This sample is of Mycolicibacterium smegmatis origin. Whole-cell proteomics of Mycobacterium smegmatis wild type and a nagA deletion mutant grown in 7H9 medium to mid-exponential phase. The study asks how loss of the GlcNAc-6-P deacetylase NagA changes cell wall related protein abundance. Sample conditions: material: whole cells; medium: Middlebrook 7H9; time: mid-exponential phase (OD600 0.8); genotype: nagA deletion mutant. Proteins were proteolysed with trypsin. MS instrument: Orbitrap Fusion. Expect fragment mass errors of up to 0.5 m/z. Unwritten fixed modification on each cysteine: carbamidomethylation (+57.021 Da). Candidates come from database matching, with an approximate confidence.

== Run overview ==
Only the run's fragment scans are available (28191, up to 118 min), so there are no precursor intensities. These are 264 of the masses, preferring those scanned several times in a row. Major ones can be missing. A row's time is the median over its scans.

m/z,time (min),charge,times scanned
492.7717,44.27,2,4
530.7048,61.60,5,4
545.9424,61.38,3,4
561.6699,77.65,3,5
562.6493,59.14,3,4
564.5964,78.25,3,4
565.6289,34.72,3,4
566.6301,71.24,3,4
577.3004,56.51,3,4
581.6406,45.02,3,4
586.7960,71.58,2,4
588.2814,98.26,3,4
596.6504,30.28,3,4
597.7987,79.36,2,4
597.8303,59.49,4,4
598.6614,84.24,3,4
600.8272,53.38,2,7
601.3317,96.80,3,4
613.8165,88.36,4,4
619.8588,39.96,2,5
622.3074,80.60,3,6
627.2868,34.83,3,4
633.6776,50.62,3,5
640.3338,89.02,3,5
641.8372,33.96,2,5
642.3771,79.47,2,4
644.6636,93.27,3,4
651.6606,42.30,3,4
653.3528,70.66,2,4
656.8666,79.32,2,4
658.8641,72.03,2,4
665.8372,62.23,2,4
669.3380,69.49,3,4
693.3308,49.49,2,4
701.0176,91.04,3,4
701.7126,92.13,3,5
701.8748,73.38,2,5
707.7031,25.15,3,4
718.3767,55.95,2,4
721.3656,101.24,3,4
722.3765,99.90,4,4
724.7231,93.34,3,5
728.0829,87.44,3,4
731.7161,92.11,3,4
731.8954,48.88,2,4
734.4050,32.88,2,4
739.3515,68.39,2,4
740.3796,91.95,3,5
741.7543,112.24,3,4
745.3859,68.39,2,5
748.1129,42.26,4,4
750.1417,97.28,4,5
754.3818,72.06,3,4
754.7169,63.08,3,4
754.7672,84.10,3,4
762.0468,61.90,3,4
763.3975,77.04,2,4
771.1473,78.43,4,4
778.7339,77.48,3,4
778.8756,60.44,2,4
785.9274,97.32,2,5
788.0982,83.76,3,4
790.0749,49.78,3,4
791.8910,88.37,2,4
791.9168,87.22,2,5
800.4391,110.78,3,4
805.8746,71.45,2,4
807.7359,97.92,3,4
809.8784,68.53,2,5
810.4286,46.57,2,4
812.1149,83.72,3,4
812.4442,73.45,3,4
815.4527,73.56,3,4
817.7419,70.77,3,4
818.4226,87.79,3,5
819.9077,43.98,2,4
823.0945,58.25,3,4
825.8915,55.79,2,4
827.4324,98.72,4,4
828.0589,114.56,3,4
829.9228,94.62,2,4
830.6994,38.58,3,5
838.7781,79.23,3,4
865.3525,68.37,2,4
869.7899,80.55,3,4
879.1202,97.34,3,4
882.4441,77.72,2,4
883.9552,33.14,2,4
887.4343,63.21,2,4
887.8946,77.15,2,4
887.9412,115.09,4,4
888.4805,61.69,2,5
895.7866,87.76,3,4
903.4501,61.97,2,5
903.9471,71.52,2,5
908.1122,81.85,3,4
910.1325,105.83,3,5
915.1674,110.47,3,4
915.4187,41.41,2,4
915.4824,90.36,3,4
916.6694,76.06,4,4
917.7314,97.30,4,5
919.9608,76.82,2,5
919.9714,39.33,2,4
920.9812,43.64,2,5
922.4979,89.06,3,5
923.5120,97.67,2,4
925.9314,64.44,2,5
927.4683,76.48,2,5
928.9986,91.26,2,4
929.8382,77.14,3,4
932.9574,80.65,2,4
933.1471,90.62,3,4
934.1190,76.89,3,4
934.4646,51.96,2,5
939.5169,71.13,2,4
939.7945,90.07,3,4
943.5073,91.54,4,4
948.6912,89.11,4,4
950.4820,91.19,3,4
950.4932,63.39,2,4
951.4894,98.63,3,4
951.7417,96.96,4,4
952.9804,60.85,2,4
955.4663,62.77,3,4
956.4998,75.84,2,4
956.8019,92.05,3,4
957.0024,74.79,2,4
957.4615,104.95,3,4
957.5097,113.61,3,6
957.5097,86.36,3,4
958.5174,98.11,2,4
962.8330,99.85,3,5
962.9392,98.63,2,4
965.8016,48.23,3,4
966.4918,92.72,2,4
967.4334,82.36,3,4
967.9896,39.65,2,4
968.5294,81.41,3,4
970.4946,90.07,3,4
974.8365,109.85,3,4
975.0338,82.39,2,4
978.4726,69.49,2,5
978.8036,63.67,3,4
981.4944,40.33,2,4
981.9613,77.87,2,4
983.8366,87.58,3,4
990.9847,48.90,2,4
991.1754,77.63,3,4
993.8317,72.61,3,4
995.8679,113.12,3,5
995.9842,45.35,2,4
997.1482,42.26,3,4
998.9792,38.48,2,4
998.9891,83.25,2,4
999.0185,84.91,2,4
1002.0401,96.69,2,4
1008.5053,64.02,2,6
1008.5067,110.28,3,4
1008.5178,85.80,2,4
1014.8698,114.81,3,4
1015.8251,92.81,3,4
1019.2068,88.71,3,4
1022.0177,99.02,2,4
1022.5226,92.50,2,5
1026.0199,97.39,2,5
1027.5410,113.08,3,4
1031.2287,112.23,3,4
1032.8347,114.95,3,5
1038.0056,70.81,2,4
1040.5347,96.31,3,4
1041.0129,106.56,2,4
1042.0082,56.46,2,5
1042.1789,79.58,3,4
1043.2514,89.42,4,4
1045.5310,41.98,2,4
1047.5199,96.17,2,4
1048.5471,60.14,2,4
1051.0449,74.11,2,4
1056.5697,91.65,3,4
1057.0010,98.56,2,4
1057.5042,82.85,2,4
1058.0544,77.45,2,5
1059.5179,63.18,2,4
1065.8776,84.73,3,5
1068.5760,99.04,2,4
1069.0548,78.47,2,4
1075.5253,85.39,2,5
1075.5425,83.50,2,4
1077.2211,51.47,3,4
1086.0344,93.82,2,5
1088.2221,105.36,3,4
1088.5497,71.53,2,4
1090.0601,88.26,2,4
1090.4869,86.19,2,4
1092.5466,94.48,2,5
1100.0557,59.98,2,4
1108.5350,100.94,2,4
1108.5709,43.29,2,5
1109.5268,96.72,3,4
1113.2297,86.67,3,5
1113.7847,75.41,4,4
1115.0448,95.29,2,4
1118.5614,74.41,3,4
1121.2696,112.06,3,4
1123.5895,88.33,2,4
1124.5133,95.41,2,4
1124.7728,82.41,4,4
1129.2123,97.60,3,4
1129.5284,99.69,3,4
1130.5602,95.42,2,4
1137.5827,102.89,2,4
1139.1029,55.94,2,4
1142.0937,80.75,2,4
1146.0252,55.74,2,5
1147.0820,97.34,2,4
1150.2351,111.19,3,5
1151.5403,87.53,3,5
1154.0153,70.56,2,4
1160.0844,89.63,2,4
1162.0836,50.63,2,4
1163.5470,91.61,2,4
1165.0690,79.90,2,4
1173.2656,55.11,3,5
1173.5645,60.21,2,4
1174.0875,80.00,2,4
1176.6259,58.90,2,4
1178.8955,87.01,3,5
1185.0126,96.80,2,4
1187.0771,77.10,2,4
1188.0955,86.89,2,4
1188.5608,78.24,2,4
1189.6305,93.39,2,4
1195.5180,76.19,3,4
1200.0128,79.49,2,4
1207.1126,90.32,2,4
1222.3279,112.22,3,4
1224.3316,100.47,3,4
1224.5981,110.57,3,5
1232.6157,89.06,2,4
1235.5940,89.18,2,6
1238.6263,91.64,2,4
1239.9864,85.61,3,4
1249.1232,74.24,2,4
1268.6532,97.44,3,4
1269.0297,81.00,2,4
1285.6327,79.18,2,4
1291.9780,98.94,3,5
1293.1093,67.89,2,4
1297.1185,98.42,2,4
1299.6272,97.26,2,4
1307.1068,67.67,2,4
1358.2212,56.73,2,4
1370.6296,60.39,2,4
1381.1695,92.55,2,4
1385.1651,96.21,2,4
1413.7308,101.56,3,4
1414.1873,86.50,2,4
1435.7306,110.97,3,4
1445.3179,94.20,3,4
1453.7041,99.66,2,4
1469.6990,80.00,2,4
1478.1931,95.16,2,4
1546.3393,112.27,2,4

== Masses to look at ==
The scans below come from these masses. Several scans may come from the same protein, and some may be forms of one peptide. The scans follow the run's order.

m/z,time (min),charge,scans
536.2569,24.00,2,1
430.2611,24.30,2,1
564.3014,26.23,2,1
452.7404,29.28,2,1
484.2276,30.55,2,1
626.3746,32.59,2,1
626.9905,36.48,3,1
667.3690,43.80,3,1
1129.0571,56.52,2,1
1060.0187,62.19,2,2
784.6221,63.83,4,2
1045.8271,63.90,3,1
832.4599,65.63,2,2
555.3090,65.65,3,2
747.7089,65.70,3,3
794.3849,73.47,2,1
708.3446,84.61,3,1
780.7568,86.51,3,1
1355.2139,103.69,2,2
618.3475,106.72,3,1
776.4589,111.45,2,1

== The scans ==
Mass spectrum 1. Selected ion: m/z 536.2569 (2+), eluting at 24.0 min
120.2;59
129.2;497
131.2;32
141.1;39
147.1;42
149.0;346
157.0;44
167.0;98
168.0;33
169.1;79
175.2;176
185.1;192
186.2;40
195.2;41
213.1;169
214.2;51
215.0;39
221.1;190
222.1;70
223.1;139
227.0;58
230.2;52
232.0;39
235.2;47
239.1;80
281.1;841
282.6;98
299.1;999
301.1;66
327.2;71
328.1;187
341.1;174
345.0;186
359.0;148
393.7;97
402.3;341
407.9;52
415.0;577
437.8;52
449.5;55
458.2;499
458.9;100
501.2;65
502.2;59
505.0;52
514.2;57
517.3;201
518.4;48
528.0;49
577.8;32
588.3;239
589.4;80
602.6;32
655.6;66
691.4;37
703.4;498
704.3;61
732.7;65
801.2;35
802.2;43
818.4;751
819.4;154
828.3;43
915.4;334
Ranking:
* GVPDDADVQR: 0.99
Source protein: GCN5-related N-acetyltransferase (MSMEI_2720, I7FKA4)
Explained peaks:
m/z 175.2: y1
m/z 402.3: y3
m/z 517.3: y4
m/z 588.3: y5
m/z 703.4: y6
m/z 818.4: y7
m/z 915.4: y8
m/z 458.2: y8(2+)
m/z 157.0: b2
m/z 129.2: a2
m/z 518.4: y4 isotope
m/z 589.4: y5 isotope
m/z 704.3: y6 isotope
m/z 819.4: y7 isotope

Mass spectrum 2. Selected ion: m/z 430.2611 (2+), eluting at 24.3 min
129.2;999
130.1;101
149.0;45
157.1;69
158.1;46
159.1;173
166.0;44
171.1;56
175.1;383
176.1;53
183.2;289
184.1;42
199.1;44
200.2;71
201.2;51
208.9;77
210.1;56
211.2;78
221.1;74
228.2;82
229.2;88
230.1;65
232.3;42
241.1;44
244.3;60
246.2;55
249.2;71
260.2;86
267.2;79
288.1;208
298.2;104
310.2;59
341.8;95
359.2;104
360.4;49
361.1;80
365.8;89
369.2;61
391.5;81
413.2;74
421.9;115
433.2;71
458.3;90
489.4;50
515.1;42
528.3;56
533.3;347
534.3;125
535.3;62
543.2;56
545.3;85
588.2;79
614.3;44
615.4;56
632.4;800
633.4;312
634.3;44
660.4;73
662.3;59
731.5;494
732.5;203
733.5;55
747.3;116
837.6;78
Ranking:
* KVVTWAR: 0.99
Source protein: Aminotransferase (MSMEG_5121, A0R2I0)
Explained peaks:
m/z 175.1: y1
m/z 246.2: y2
m/z 533.3: y4
m/z 267.2: y4(2+)
m/z 632.4: y5
m/z 731.5: y6
m/z 228.2: b2
m/z 229.2: y2-NH3
m/z 615.4: y5-NH3
m/z 211.2: b2-NH3
m/z 310.2: b3-NH3
m/z 200.2: a2
m/z 159.1: W immonium
m/z 534.3: y4 isotope
m/z 633.4: y5 isotope
m/z 732.5: y6 isotope

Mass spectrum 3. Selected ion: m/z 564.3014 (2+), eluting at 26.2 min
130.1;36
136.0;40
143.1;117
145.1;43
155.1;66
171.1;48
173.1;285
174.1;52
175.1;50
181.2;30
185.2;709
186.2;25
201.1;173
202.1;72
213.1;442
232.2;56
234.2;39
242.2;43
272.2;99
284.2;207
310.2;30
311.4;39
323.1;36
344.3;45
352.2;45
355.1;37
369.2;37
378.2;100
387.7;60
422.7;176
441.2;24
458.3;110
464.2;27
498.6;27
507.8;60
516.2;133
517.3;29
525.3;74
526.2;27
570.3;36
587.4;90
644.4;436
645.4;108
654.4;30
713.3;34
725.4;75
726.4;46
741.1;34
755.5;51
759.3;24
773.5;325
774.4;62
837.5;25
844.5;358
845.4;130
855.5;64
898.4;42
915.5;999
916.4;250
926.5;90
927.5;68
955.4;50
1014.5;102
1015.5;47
Ranking:
* IVAAEGAFHGR: 0.99
Source protein: Acetylornithine aminotransferase (argD, A0QYS9)
Explained peaks:
m/z 175.1: y1
m/z 232.2: y2
m/z 369.2: y3
m/z 516.2: y4
m/z 587.4: y5
m/z 644.4: y6
m/z 773.5: y7
m/z 844.5: y8
m/z 422.7: y8(2+)
m/z 915.5: y9
m/z 458.3: y9(2+)
m/z 1014.5: y10
m/z 507.8: y10(2+)
m/z 213.1: b2
m/z 284.2: b3
m/z 759.3: b8
m/z 352.2: y3-NH3
m/z 570.3: y5-NH3
m/z 378.2: y7-H2O(2+)
m/z 898.4: y9-NH3
m/z 185.2: a2
m/z 517.3: y4 isotope
m/z 645.4: y6 isotope
m/z 774.4: y7 isotope
m/z 845.4: y8 isotope
m/z 916.4: y9 isotope
m/z 1015.5: y10 isotope

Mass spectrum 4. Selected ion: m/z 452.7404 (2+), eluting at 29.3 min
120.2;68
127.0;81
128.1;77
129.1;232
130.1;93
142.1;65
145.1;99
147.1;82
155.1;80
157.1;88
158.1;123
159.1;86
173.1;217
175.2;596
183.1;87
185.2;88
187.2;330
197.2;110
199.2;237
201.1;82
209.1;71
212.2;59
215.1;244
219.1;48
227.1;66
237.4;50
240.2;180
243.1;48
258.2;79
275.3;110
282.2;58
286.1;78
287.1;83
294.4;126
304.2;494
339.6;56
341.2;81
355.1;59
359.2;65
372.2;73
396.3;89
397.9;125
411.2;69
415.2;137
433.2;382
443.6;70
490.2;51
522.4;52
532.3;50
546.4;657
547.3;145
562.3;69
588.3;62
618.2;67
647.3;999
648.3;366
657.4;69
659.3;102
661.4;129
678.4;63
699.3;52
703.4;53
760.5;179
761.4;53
Ranking:
* GSLTLEER: 0.99
Source protein: asparagine synthase (glutamine-hydrolyzing) (asnB, A0R058)
Explained peaks:
m/z 175.2: y1
m/z 304.2: y2
m/z 433.2: y3
m/z 546.4: y4
m/z 647.3: y5
m/z 760.5: y6
m/z 145.1: b2
m/z 258.2: b3
m/z 359.2: b4
m/z 157.1: y1-H2O
m/z 158.1: y1-NH3
m/z 286.1: y2-H2O
m/z 127.0: b2-H2O
m/z 240.2: b3-H2O
m/z 341.2: b4-H2O
m/z 415.2: y3-H2O or y7-H2O(2+)
m/z 547.3: y4 isotope
m/z 648.3: y5 isotope
m/z 761.4: y6 isotope

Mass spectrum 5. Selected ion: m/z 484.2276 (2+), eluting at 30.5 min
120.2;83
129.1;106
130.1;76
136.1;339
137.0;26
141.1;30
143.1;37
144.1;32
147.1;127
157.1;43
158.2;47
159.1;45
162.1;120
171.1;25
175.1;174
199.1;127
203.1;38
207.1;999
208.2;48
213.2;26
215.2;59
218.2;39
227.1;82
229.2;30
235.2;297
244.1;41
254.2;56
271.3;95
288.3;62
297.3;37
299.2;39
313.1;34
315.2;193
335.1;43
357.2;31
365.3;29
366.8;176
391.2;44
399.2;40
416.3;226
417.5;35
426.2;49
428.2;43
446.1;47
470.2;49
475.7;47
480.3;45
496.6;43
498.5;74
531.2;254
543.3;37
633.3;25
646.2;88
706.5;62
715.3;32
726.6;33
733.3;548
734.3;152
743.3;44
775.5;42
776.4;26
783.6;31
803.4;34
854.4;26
Ranking:
* SFSDDQLR: 0.99
Source protein: asparagine synthase (glutamine-hydrolyzing) (asnB, A0R058)
Explained peaks:
m/z 175.1: y1
m/z 288.3: y2
m/z 416.3: y3
m/z 531.2: y4
m/z 646.2: y5
m/z 733.3: y6
m/z 235.2: b2
m/z 158.2: y1-NH3
m/z 271.3: y2-NH3
m/z 399.2: y3-NH3
m/z 775.5: b7-H2O
m/z 207.1: a2
m/z 120.2: F immonium
m/z 417.5: y3 isotope
m/z 734.3: y6 isotope

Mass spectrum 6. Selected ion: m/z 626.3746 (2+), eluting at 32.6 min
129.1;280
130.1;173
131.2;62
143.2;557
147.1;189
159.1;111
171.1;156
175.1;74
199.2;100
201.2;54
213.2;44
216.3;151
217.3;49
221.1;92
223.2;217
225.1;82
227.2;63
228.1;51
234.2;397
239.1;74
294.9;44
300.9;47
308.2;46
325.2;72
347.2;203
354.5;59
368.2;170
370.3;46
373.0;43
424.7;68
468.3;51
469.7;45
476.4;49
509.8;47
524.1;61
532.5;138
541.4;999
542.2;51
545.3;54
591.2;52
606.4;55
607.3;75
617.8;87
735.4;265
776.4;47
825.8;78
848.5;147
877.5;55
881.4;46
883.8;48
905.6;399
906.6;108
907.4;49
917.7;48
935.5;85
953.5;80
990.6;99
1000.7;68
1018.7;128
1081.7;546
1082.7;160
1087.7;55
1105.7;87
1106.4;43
Ranking:
* AVPARPALELSK: 0.99
Source protein: GCN5-related N-acetyltransferase (MSMEI_2720, I7FKA4)
Explained peaks:
m/z 147.1: y1
m/z 234.2: y2
m/z 347.2: y3
m/z 476.4: y4
m/z 1081.7: y10
m/z 541.4: y10(2+)
m/z 171.1: b2
m/z 776.4: b8
m/z 905.6: b9
m/z 1018.7: b10
m/z 1105.7: b11
m/z 129.1: y1-H2O
m/z 532.5: y10-H2O(2+)
m/z 1000.7: b10-H2O
m/z 1087.7: b11-H2O
m/z 143.2: a2
m/z 990.6: a10
m/z 906.6: b9 isotope
m/z 1082.7: y10 isotope

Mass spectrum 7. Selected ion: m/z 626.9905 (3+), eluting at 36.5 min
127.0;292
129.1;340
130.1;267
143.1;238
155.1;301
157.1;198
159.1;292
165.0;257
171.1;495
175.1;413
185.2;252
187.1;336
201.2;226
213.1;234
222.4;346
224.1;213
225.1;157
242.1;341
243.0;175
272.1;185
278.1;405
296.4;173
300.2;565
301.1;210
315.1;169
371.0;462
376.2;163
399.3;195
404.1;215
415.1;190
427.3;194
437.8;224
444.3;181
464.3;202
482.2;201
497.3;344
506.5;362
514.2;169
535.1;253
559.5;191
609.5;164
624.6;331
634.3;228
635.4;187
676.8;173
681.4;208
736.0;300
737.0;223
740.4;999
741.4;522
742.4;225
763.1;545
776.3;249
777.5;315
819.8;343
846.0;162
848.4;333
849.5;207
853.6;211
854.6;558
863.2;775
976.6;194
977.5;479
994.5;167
Ranking:
* GPSLYNHVHSLDDLRR: 0.99
Source protein: Transcriptional regulator, TetR family protein (MSMEG_1397, A0QS95)
Explained peaks:
m/z 175.1: y1
m/z 444.3: y3
m/z 559.5: y4
m/z 437.8: y7(2+)
m/z 506.5: y8(2+)
m/z 371.0: y9(3+)
m/z 624.6: y10(2+)
m/z 681.4: y11(2+)
m/z 763.1: y12(2+)
m/z 819.8: y13(2+)
m/z 863.2: y14(2+)
m/z 155.1: b2
m/z 242.1: b3
m/z 157.1: y1-H2O
m/z 427.3: y3-NH3
m/z 224.1: b3-H2O
m/z 127.0: a2

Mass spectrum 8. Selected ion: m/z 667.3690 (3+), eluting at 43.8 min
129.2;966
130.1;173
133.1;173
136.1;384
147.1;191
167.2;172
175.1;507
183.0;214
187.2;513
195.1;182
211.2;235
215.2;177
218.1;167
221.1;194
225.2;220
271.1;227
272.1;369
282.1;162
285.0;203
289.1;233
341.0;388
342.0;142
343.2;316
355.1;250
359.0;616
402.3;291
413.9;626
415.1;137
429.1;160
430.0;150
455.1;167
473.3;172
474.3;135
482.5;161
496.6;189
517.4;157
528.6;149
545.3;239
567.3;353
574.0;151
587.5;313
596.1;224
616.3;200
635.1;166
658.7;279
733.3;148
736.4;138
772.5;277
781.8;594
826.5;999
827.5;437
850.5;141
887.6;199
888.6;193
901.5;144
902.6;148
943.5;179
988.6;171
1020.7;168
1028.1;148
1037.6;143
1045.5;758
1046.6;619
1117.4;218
Ranking:
* TLSHGIEELGHPLVDKVR: 0.99
Source protein: Acetylornithine aminotransferase (argD, A0QYS9)
Explained peaks:
m/z 175.1: y1
m/z 402.3: y3
m/z 517.4: y4
m/z 616.3: y5
m/z 826.5: y7
m/z 413.9: y7(2+)
m/z 1020.7: y9
m/z 341.0: y9(3+)
m/z 567.3: y10(2+)
m/z 781.8: y14(2+)
m/z 596.1: y16(3+)
m/z 215.2: b2
m/z 1037.6: b10
m/z 587.5: b11(2+)
m/z 733.3: b14-H2O(2+)
m/z 187.2: a2
m/z 827.5: y7 isotope

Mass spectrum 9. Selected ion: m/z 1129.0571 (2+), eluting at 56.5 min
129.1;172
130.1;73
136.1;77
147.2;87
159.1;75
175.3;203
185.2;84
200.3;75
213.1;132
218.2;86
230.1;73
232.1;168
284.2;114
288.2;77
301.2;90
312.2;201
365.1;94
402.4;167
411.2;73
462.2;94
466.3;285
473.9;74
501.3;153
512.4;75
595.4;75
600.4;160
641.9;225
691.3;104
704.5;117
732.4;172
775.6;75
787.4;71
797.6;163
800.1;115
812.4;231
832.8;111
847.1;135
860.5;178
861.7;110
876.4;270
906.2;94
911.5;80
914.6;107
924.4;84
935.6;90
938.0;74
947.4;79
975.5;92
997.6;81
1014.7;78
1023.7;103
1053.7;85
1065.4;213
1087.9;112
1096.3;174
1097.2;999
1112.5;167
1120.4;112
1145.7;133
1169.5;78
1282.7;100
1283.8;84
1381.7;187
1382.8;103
Ranking:
* TGAFFAHQHDGIVPDVVTM[Oxidation]AK: 0.99
Source protein: Acetylornithine aminotransferase (argD, A0QYS9)
Explained peaks:
m/z 147.2: y1
m/z 218.2: y2
m/z 466.3: y4
m/z 876.4: y8
m/z 975.5: y9
m/z 1145.7: y11
m/z 1014.7: y18(2+)
m/z 159.1: b2
m/z 230.1: b3
m/z 595.4: b6
m/z 732.4: b7
m/z 860.5: b8
m/z 997.6: b9
m/z 1112.5: b10
m/z 1169.5: b11
m/z 1282.7: b12
m/z 641.9: b12(2+)
m/z 1381.7: b13
m/z 797.6: b15(2+)
m/z 847.1: b16(2+)
m/z 129.1: y1-H2O
m/z 200.3: y2-H2O
m/z 213.1: b3-NH3
m/z 938.0: b18-H2O(2+)
m/z 704.5: a7
m/z 1120.4: prec-H2O(2+)
m/z 1283.8: b12 isotope
m/z 1382.8: b13 isotope

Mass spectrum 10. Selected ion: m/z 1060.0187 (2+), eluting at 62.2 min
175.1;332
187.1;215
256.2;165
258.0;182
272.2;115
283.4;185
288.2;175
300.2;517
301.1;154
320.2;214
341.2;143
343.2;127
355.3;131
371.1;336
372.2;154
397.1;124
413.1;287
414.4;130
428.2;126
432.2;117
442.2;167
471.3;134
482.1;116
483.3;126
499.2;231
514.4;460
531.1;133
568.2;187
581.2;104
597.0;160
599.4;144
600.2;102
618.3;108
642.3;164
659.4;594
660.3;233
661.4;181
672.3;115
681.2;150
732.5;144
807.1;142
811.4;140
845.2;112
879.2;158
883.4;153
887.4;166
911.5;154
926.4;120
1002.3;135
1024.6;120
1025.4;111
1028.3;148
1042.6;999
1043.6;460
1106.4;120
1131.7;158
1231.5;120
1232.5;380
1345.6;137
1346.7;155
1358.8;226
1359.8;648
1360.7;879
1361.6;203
Ranking:
* DALAAGSSSPGYPTTAGTPELR: 0.99
Source protein: Aminotransferase (MSMEG_5121, A0R2I0)
Explained peaks:
m/z 175.1: y1
m/z 288.2: y2
m/z 514.4: y4
m/z 672.3: y6
m/z 1042.6: y10
m/z 1359.8: y13
m/z 187.1: b2
m/z 300.2: b3
m/z 371.1: b4
m/z 442.2: b5
m/z 499.2: b6
m/z 1024.6: y10-H2O
m/z 568.2: b7-H2O
m/z 272.2: a3
m/z 343.2: a4
m/z 471.3: a6
m/z 1043.6: y10 isotope

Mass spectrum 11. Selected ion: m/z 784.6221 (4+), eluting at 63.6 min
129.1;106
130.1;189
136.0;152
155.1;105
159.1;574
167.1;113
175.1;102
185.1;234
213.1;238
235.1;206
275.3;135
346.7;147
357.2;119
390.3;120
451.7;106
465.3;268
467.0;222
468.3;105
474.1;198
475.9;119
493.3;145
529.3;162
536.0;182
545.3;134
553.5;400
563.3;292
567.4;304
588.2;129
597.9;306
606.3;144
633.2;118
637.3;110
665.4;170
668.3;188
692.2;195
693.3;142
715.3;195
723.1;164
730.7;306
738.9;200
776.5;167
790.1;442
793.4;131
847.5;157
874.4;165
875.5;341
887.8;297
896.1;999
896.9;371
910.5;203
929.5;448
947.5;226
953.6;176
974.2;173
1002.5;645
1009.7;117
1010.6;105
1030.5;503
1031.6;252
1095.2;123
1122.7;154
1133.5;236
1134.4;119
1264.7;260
Ranking:
* HRGPDEPGTWPDPDAENPHPEVVLGFNR: 0.99
Source protein: asparagine synthase (glutamine-hydrolyzing) (asnB, A0R058)
Explained peaks:
m/z 175.1: y1
m/z 493.3: y4
m/z 606.3: y5
m/z 1030.5: y9
m/z 1264.7: y11
m/z 790.1: y14(2+)
m/z 847.5: y15(2+)
m/z 896.1: y16(2+)
m/z 597.9: y16(3+)
m/z 953.6: y17(2+)
m/z 1002.5: y18(2+)
m/z 1095.2: y19(2+)
m/z 730.7: y19(3+)
m/z 563.3: b5
m/z 692.2: b6
m/z 346.7: b6(2+)
m/z 947.5: b9
m/z 474.1: b9(2+)
m/z 1133.5: b10
m/z 567.4: b10(2+)
m/z 545.3: b5-H2O
m/z 929.5: b9-H2O or y25(3+)
m/z 159.1: W immonium
m/z 1031.6: y9 isotope
m/z 1134.4: b10 isotope

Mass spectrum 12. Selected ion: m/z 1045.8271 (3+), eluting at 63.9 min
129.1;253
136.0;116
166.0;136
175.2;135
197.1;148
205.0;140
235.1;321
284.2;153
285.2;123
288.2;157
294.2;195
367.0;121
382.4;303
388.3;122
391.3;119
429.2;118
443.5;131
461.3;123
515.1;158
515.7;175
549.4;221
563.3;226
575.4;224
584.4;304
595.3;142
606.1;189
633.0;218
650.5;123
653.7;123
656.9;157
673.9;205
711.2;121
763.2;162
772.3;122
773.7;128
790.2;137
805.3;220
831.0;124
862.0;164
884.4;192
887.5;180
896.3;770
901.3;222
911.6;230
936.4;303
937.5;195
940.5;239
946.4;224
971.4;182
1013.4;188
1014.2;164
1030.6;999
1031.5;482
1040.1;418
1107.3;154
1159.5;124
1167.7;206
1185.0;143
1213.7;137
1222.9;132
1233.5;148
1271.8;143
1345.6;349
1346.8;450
Same neutral mass as scan 11, at another charge and at about the same time. Shared peaks include that scan's b5, y1, y9, y14(2+) and y16(2+).
Ranking:
* HRGPDEPGTWPDPDAENPHPEVVLGFNR: 0.90
Source protein: asparagine synthase (glutamine-hydrolyzing) (asnB, A0R058)
Explained peaks:
m/z 175.2: y1
m/z 1030.6: y9
m/z 1167.7: y10
m/z 584.4: y10(2+)
m/z 633.0: y11(2+)
m/z 790.2: y14(2+)
m/z 896.3: y16(2+)
m/z 1222.9: y22(2+)
m/z 294.2: b2
m/z 563.3: b5
m/z 1345.6: b12
m/z 936.4: b17(2+)
m/z 772.3: b7-NH3
m/z 1040.1: prec-H2O(3+)
m/z 1031.5: y9 isotope

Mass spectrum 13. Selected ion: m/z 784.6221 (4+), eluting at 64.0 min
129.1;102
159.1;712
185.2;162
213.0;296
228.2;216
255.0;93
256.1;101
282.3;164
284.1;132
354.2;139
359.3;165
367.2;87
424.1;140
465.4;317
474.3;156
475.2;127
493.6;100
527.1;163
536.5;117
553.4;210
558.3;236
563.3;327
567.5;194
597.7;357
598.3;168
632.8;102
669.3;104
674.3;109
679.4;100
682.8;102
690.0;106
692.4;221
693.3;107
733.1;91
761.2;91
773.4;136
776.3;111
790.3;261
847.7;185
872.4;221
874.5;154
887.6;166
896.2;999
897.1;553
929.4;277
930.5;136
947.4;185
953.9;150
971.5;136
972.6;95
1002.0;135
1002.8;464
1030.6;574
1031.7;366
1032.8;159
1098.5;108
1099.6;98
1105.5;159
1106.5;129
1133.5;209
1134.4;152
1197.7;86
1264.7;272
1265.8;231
Same precursor as scan 11 and at about the same time. Recurring here: scan 11's b10, b10(2+), y9, y11, y15(2+), y16(2+), y16(3+) and y18(2+).
Ranking:
* HRGPDEPGTWPDPDAENPHPEVVLGFNR: 0.99
Source protein: asparagine synthase (glutamine-hydrolyzing) (asnB, A0R058)
Explained peaks:
m/z 1030.6: y9
m/z 1264.7: y11
m/z 690.0: y12(2+)
m/z 527.1: y14(3+)
m/z 847.7: y15(2+)
m/z 896.2: y16(2+)
m/z 597.7: y16(3+)
m/z 1002.0: y18(2+)
m/z 563.3: b5
m/z 282.3: b5(2+)
m/z 692.4: b6
m/z 947.4: b9
m/z 474.3: b9(2+)
m/z 1133.5: b10
m/z 567.5: b10(2+)
m/z 674.3: b6-H2O
m/z 929.4: y25(3+) or b9-H2O
m/z 159.1: W immonium
m/z 693.3: b6 isotope
m/z 1031.7: y9 isotope
m/z 1134.4: b10 isotope

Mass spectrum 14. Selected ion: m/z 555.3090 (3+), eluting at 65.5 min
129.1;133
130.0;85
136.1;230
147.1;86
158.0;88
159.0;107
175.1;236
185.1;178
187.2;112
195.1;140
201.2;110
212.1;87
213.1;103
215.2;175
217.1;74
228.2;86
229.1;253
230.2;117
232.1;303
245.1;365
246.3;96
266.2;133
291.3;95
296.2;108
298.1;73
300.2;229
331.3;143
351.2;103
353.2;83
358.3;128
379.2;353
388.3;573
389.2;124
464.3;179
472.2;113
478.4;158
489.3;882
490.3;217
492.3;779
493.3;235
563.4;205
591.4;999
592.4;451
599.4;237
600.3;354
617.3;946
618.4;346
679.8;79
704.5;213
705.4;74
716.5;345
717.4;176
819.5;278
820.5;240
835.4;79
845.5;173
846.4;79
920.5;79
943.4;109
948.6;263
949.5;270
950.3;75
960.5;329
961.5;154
Ranking:
* HGALLVLDEVQTGVGR: 0.99
Source protein: Acetylornithine aminotransferase (argD, A0QYS9)
Explained peaks:
m/z 175.1: y1
m/z 232.1: y2
m/z 331.3: y3
m/z 388.3: y4
m/z 489.3: y5
m/z 245.1: y5(2+)
m/z 617.3: y6
m/z 716.5: y7
m/z 845.5: y8
m/z 960.5: y9
m/z 195.1: b2
m/z 266.2: b3
m/z 379.2: b4
m/z 492.3: b5
m/z 591.4: b6
m/z 296.2: b6(2+)
m/z 704.5: b7
m/z 819.5: b8
m/z 948.6: b9
m/z 215.2: y2-NH3
m/z 599.4: y6-H2O
m/z 600.3: y6-NH3
m/z 351.2: a4
m/z 464.3: a5
m/z 563.4: a6
m/z 389.2: y4 isotope
m/z 490.3: y5 isotope
m/z 493.3: b5 isotope
m/z 592.4: b6 isotope
m/z 618.4: y6 isotope
m/z 705.4: b7 isotope
m/z 717.4: y7 isotope
m/z 846.4: y8 isotope
m/z 961.5: y9 isotope

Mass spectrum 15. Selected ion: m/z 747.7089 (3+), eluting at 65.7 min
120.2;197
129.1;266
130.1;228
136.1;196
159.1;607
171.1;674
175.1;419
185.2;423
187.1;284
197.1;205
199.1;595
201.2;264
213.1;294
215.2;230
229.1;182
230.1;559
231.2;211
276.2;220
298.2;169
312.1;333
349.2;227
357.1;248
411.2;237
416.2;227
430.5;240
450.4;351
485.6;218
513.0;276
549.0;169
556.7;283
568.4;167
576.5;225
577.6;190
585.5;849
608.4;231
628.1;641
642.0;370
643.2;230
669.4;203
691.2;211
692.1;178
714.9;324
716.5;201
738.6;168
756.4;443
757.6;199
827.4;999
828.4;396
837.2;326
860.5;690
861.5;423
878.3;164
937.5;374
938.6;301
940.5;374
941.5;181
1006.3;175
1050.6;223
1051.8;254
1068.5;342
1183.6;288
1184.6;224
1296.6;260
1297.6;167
Compared with scan 9, this peptide measures about 15.99 Da lighter. The peaks in common include that scan's b2, b3 and b12(2+). Moved by the same mass: that scan's y4 to 450.4, y8 to 860.5.
Ranking:
* TGAFFAHQHDGIVPDVVTMAK: 0.99
Source protein: Acetylornithine aminotransferase (argD, A0QYS9)
Explained peaks:
m/z 349.2: y3
m/z 175.1: y3(2+)
m/z 450.4: y4
m/z 860.5: y8
m/z 159.1: b2
m/z 230.1: b3
m/z 298.2: b6(2+)
m/z 585.5: b11(2+)
m/z 642.0: b12(2+)
m/z 129.1: y1-H2O
m/z 201.2: y2-NH3
m/z 576.5: b11-H2O(2+)
m/z 691.2: b13(2+) or y13(2+)
m/z 120.2: F immonium
m/z 861.5: y8 isotope

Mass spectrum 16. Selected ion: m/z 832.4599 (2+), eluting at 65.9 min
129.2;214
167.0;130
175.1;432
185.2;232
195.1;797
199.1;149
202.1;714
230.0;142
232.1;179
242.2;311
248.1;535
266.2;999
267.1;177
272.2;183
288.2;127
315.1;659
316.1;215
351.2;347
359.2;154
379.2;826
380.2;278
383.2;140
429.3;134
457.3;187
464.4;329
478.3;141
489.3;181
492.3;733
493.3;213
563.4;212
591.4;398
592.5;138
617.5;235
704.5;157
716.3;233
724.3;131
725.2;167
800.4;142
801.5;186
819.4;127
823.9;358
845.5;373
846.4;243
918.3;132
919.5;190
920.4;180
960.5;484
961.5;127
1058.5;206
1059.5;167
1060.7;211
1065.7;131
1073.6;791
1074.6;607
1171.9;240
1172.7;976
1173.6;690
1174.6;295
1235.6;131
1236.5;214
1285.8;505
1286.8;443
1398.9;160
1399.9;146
Same neutral mass as scan 14, in a different charge state and at about the same time. The peaks in common include scan 14's b8, y1, y2, y5, y6, y7, y8 and y9.
Ranking:
* HGALLVLDEVQTGVGR: 0.99
Source protein: Acetylornithine aminotransferase (argD, A0QYS9)
Explained peaks:
m/z 175.1: y1
m/z 232.1: y2
m/z 489.3: y5
m/z 617.5: y6
m/z 716.3: y7
m/z 845.5: y8
m/z 960.5: y9
m/z 1073.6: y10
m/z 1172.7: y11
m/z 1285.8: y12
m/z 1398.9: y13
m/z 195.1: b2
m/z 266.2: b3
m/z 379.2: b4
m/z 492.3: b5
m/z 591.4: b6
m/z 704.5: b7
m/z 819.4: b8
m/z 248.1: b3-H2O
m/z 801.5: b8-H2O
m/z 167.0: a2
m/z 351.2: a4
m/z 464.4: a5
m/z 563.4: a6
m/z 823.9: prec-H2O(2+)
m/z 380.2: b4 isotope
m/z 493.3: b5 isotope
m/z 592.5: b6 isotope
m/z 846.4: y8 isotope
m/z 961.5: y9 isotope
m/z 1074.6: y10 isotope
m/z 1173.6: y11 isotope
m/z 1286.8: y12 isotope
m/z 1399.9: y13 isotope

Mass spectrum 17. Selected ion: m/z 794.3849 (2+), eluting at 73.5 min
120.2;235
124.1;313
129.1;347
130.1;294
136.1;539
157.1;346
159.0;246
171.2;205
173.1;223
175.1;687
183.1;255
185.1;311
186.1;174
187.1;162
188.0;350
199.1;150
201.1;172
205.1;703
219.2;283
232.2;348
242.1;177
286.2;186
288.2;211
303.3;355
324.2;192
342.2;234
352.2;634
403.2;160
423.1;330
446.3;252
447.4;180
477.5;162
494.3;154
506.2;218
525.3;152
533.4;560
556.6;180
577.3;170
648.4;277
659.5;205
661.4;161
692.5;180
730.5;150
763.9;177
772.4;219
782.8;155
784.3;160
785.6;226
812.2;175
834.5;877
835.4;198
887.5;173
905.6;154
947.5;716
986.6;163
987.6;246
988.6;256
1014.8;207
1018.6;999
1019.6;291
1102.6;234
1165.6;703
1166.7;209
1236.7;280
Ranking:
* GM[Oxidation]FAFAIWDTEKR: 0.99
Source protein: asparagine synthase (glutamine-hydrolyzing) (asnB, A0R058)
Explained peaks:
m/z 175.1: y1
m/z 303.3: y2
m/z 533.4: y4
m/z 648.4: y5
m/z 834.5: y6
m/z 947.5: y7
m/z 1018.6: y8
m/z 1165.6: y9
m/z 1236.7: y10
m/z 692.5: y11(2+)
m/z 205.1: b2
m/z 352.2: b3
m/z 423.1: b4
m/z 157.1: y1-H2O
m/z 324.2: a3
m/z 785.6: prec-H2O(2+)
m/z 120.2: F immonium
m/z 159.0: W immonium
m/z 835.4: y6 isotope
m/z 1019.6: y8 isotope
m/z 1166.7: y9 isotope

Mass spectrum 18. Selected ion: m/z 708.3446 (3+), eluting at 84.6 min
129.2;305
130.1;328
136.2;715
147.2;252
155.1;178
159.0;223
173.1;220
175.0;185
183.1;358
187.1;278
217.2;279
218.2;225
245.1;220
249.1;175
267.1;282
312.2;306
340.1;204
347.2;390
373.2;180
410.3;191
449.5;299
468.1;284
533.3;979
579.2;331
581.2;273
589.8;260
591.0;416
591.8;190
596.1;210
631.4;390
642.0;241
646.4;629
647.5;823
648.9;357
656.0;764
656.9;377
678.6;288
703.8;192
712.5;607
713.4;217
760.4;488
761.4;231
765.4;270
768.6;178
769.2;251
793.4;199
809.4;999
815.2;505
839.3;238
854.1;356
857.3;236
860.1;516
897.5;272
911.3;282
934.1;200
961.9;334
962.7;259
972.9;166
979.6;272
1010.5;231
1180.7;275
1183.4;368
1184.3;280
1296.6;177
Ranking:
* EAGFTVDHSEAGLYLWATR: 0.99
Source protein: Aminotransferase (MSMEG_5121, A0R2I0)
Explained peaks:
m/z 175.0: y1
m/z 347.2: y3
m/z 533.3: y4
m/z 267.1: y4(2+)
m/z 646.4: y5
m/z 809.4: y6
m/z 979.6: y8
m/z 860.1: y15(2+)
m/z 961.9: y17(2+)
m/z 642.0: y17(3+)
m/z 857.3: b8
m/z 183.1: b2-H2O
m/z 839.3: b8-H2O
m/z 1296.6: b13-H2O
m/z 648.9: b13-H2O(2+)
m/z 173.1: a2
m/z 136.2: Y immonium
m/z 159.0: W immonium

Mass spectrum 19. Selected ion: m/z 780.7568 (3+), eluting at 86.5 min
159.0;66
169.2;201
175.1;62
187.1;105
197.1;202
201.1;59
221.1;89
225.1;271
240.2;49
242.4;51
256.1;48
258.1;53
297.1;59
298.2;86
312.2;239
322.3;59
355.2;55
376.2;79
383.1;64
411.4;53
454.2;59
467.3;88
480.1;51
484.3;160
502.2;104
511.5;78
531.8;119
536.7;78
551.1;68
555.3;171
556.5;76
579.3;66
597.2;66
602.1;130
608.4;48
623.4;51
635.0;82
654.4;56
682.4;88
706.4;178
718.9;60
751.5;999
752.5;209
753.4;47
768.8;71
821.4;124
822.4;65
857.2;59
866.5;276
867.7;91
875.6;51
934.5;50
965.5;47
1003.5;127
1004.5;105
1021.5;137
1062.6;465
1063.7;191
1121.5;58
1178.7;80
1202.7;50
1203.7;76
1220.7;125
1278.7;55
Ranking:
* SHPDGIVDLSVGTPVDPVAPVIR: 0.99
Source protein: Aminotransferase (MSMEG_5121, A0R2I0)
Explained peaks:
m/z 175.1: y1
m/z 484.3: y4
m/z 555.3: y5
m/z 654.4: y6
m/z 751.5: y7
m/z 376.2: y7(2+)
m/z 866.5: y8
m/z 965.5: y9
m/z 1062.6: y10
m/z 531.8: y10(2+)
m/z 1220.7: y12
m/z 867.7: y17(2+)
m/z 225.1: b2
m/z 322.3: b3
m/z 706.4: b7
m/z 821.4: b8
m/z 411.4: b8(2+)
m/z 934.5: b9
m/z 1021.5: b10
m/z 1278.7: b13
m/z 467.3: y4-NH3
m/z 1202.7: y12-H2O
m/z 1203.7: y12-NH3
m/z 1003.5: b10-H2O
m/z 197.1: a2
m/z 579.3: a6
m/z 752.5: y7 isotope
m/z 822.4: b8 isotope
m/z 1063.7: y10 isotope

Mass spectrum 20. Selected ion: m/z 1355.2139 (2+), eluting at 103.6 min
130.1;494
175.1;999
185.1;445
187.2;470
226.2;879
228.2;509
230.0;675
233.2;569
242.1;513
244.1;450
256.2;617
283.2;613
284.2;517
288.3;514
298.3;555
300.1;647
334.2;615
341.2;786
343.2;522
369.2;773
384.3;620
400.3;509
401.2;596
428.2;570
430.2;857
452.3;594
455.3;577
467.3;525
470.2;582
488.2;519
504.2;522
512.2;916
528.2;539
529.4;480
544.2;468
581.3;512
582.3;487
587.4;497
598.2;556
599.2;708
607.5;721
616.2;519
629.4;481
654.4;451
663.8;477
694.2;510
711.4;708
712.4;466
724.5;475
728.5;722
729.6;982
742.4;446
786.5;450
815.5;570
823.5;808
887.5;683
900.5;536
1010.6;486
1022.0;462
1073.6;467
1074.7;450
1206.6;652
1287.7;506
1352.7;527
Ranking:
* ADSLTQIGPQVPALIYLNSPSNPTGR: 0.90
Source protein: Aminotransferase (MSMEG_5121, A0R2I0)
Explained peaks:
m/z 175.1: y1
m/z 430.2: y4
m/z 544.2: y5
m/z 728.5: y7
m/z 815.5: y8
m/z 187.2: b2
m/z 488.2: b5
m/z 616.2: b6
m/z 729.6: b7
m/z 786.5: b8
m/z 256.2: b3-H2O
m/z 369.2: b4-H2O
m/z 470.2: b5-H2O

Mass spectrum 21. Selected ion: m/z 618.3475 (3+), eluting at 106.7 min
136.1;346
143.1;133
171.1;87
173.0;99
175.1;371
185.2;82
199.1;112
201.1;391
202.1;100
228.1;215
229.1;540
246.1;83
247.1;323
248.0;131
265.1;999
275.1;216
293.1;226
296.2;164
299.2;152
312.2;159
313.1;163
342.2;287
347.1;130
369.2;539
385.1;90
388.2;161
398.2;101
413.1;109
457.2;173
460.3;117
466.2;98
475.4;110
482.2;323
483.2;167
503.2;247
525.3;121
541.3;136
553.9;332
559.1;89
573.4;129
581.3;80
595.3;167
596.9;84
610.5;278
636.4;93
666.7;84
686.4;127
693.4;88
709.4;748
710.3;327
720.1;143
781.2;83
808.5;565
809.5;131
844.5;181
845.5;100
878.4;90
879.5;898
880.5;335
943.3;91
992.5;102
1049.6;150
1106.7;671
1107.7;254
Ranking:
* EYLDLLGGIAVNLLGHR: 0.99
Source protein: Acetylornithine aminotransferase (argD, A0QYS9)
Explained peaks:
m/z 175.1: y1
m/z 312.2: y2
m/z 369.2: y3
m/z 185.2: y3(2+)
m/z 482.2: y4
m/z 595.3: y5
m/z 709.4: y6
m/z 808.5: y7
m/z 879.5: y8
m/z 992.5: y9
m/z 1049.6: y10
m/z 525.3: y10(2+)
m/z 1106.7: y11
m/z 553.9: y11(2+)
m/z 610.5: y12(2+)
m/z 781.2: y15(2+)
m/z 293.1: b2
m/z 686.4: b13(2+)
m/z 275.1: b2-H2O
m/z 388.2: b3-H2O
m/z 503.2: b4-H2O
m/z 265.1: a2
m/z 136.1: Y immonium
m/z 710.3: y6 isotope
m/z 809.5: y7 isotope
m/z 880.5: y8 isotope
m/z 1107.7: y11 isotope

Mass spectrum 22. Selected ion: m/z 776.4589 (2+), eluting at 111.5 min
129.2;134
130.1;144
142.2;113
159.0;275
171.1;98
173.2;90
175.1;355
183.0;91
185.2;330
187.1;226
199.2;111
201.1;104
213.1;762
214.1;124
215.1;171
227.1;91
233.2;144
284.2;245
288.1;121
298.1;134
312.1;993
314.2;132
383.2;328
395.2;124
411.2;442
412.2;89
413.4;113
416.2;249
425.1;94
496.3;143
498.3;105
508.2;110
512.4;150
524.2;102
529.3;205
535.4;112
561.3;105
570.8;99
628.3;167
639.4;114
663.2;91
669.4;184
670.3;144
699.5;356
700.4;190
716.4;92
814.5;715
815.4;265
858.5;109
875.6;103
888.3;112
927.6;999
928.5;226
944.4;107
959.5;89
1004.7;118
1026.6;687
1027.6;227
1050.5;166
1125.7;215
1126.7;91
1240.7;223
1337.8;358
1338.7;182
Ranking:
* ITPDVVIDAVLAAVR: 0.99
Source protein: ATPase associated with various cellular activities AAA_3 (MSMEI_6434, I7FNM9)
Explained peaks:
m/z 175.1: y1
m/z 416.2: y4
m/z 529.3: y5
m/z 628.3: y6
m/z 699.5: y7
m/z 814.5: y8
m/z 927.6: y9
m/z 1026.6: y10
m/z 1125.7: y11
m/z 1240.7: y12
m/z 1337.8: y13
m/z 669.4: y13(2+)
m/z 215.1: b2
m/z 312.1: b3
m/z 508.2: b5-H2O
m/z 187.1: a2
m/z 284.2: a3
m/z 498.3: a5
m/z 700.4: y7 isotope
m/z 815.4: y8 isotope
m/z 928.5: y9 isotope
m/z 1027.6: y10 isotope
m/z 1126.7: y11 isotope
m/z 1338.7: y13 isotope

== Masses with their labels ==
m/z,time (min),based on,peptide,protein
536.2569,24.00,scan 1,GVPDDADVQR,GCN5-related N-acetyltransferase (I7FKA4)
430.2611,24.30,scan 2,KVVTWAR,Aminotransferase (A0R2I0)
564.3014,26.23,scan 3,IVAAEGAFHGR,argD
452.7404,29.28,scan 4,GSLTLEER,asnB
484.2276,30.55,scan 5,SFSDDQLR,asnB
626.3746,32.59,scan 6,AVPARPALELSK,GCN5-related N-acetyltransferase (I7FKA4)
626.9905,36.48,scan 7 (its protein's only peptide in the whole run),GPSLYNHVHSLDDLRR,"Transcriptional regulator, TetR family protein (A0QS95) (rests on one peptide)"
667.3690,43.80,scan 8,TLSHGIEELGHPLVDKVR,argD
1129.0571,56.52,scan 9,TGAFFAHQHDGIVPDVVTM[Oxidation]AK,argD
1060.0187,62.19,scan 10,DALAAGSSSPGYPTTAGTPELR,Aminotransferase (A0R2I0)
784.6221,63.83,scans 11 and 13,HRGPDEPGTWPDPDAENPHPEVVLGFNR,asnB
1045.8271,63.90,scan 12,HRGPDEPGTWPDPDAENPHPEVVLGFNR,asnB
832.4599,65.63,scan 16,HGALLVLDEVQTGVGR,argD
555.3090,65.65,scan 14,HGALLVLDEVQTGVGR,argD
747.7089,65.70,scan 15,TGAFFAHQHDGIVPDVVTMAK,argD
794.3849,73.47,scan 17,GM[Oxidation]FAFAIWDTEKR,asnB
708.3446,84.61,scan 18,EAGFTVDHSEAGLYLWATR,Aminotransferase (A0R2I0)
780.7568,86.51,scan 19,SHPDGIVDLSVGTPVDPVAPVIR,Aminotransferase (A0R2I0)
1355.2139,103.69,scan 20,ADSLTQIGPQVPALIYLNSPSNPTGR,Aminotransferase (A0R2I0)
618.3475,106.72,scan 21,EYLDLLGGIAVNLLGHR,argD
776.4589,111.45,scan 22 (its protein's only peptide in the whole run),ITPDVVIDAVLAAVR,ATPase associated with various cellular activities AAA_3 (I7FNM9) (rests on one peptide)

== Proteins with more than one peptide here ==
- Scans 1 and 6: 2 peptides of GCN5-related N-acetyltransferase (MSMEI_2720, I7FKA4). These scans cover residues 79-100 of its 176 residues.
- Scans 2, 10, 18, 19 and 20: 5 peptides of Aminotransferase (MSMEG_5121, A0R2I0). These scans cover residues 27-71, 141-166, 175-181 and 297-315 of its 367 residues.
- Scans 3, 8, 9, 14, 15, 16 and 21: 5 peptides of Acetylornithine aminotransferase (argD, A0QYS9). These scans cover residues 37-53, 122-132, 207-243 and 305-322 of its 390 residues.
- Scans 4, 5, 11, 12, 13 and 17: 4 peptides of asparagine synthase (glutamine-hydrolyzing) (asnB, A0R058). These scans cover residues 40-67, 143-155, 442-449 and 456-463 of its 658 residues.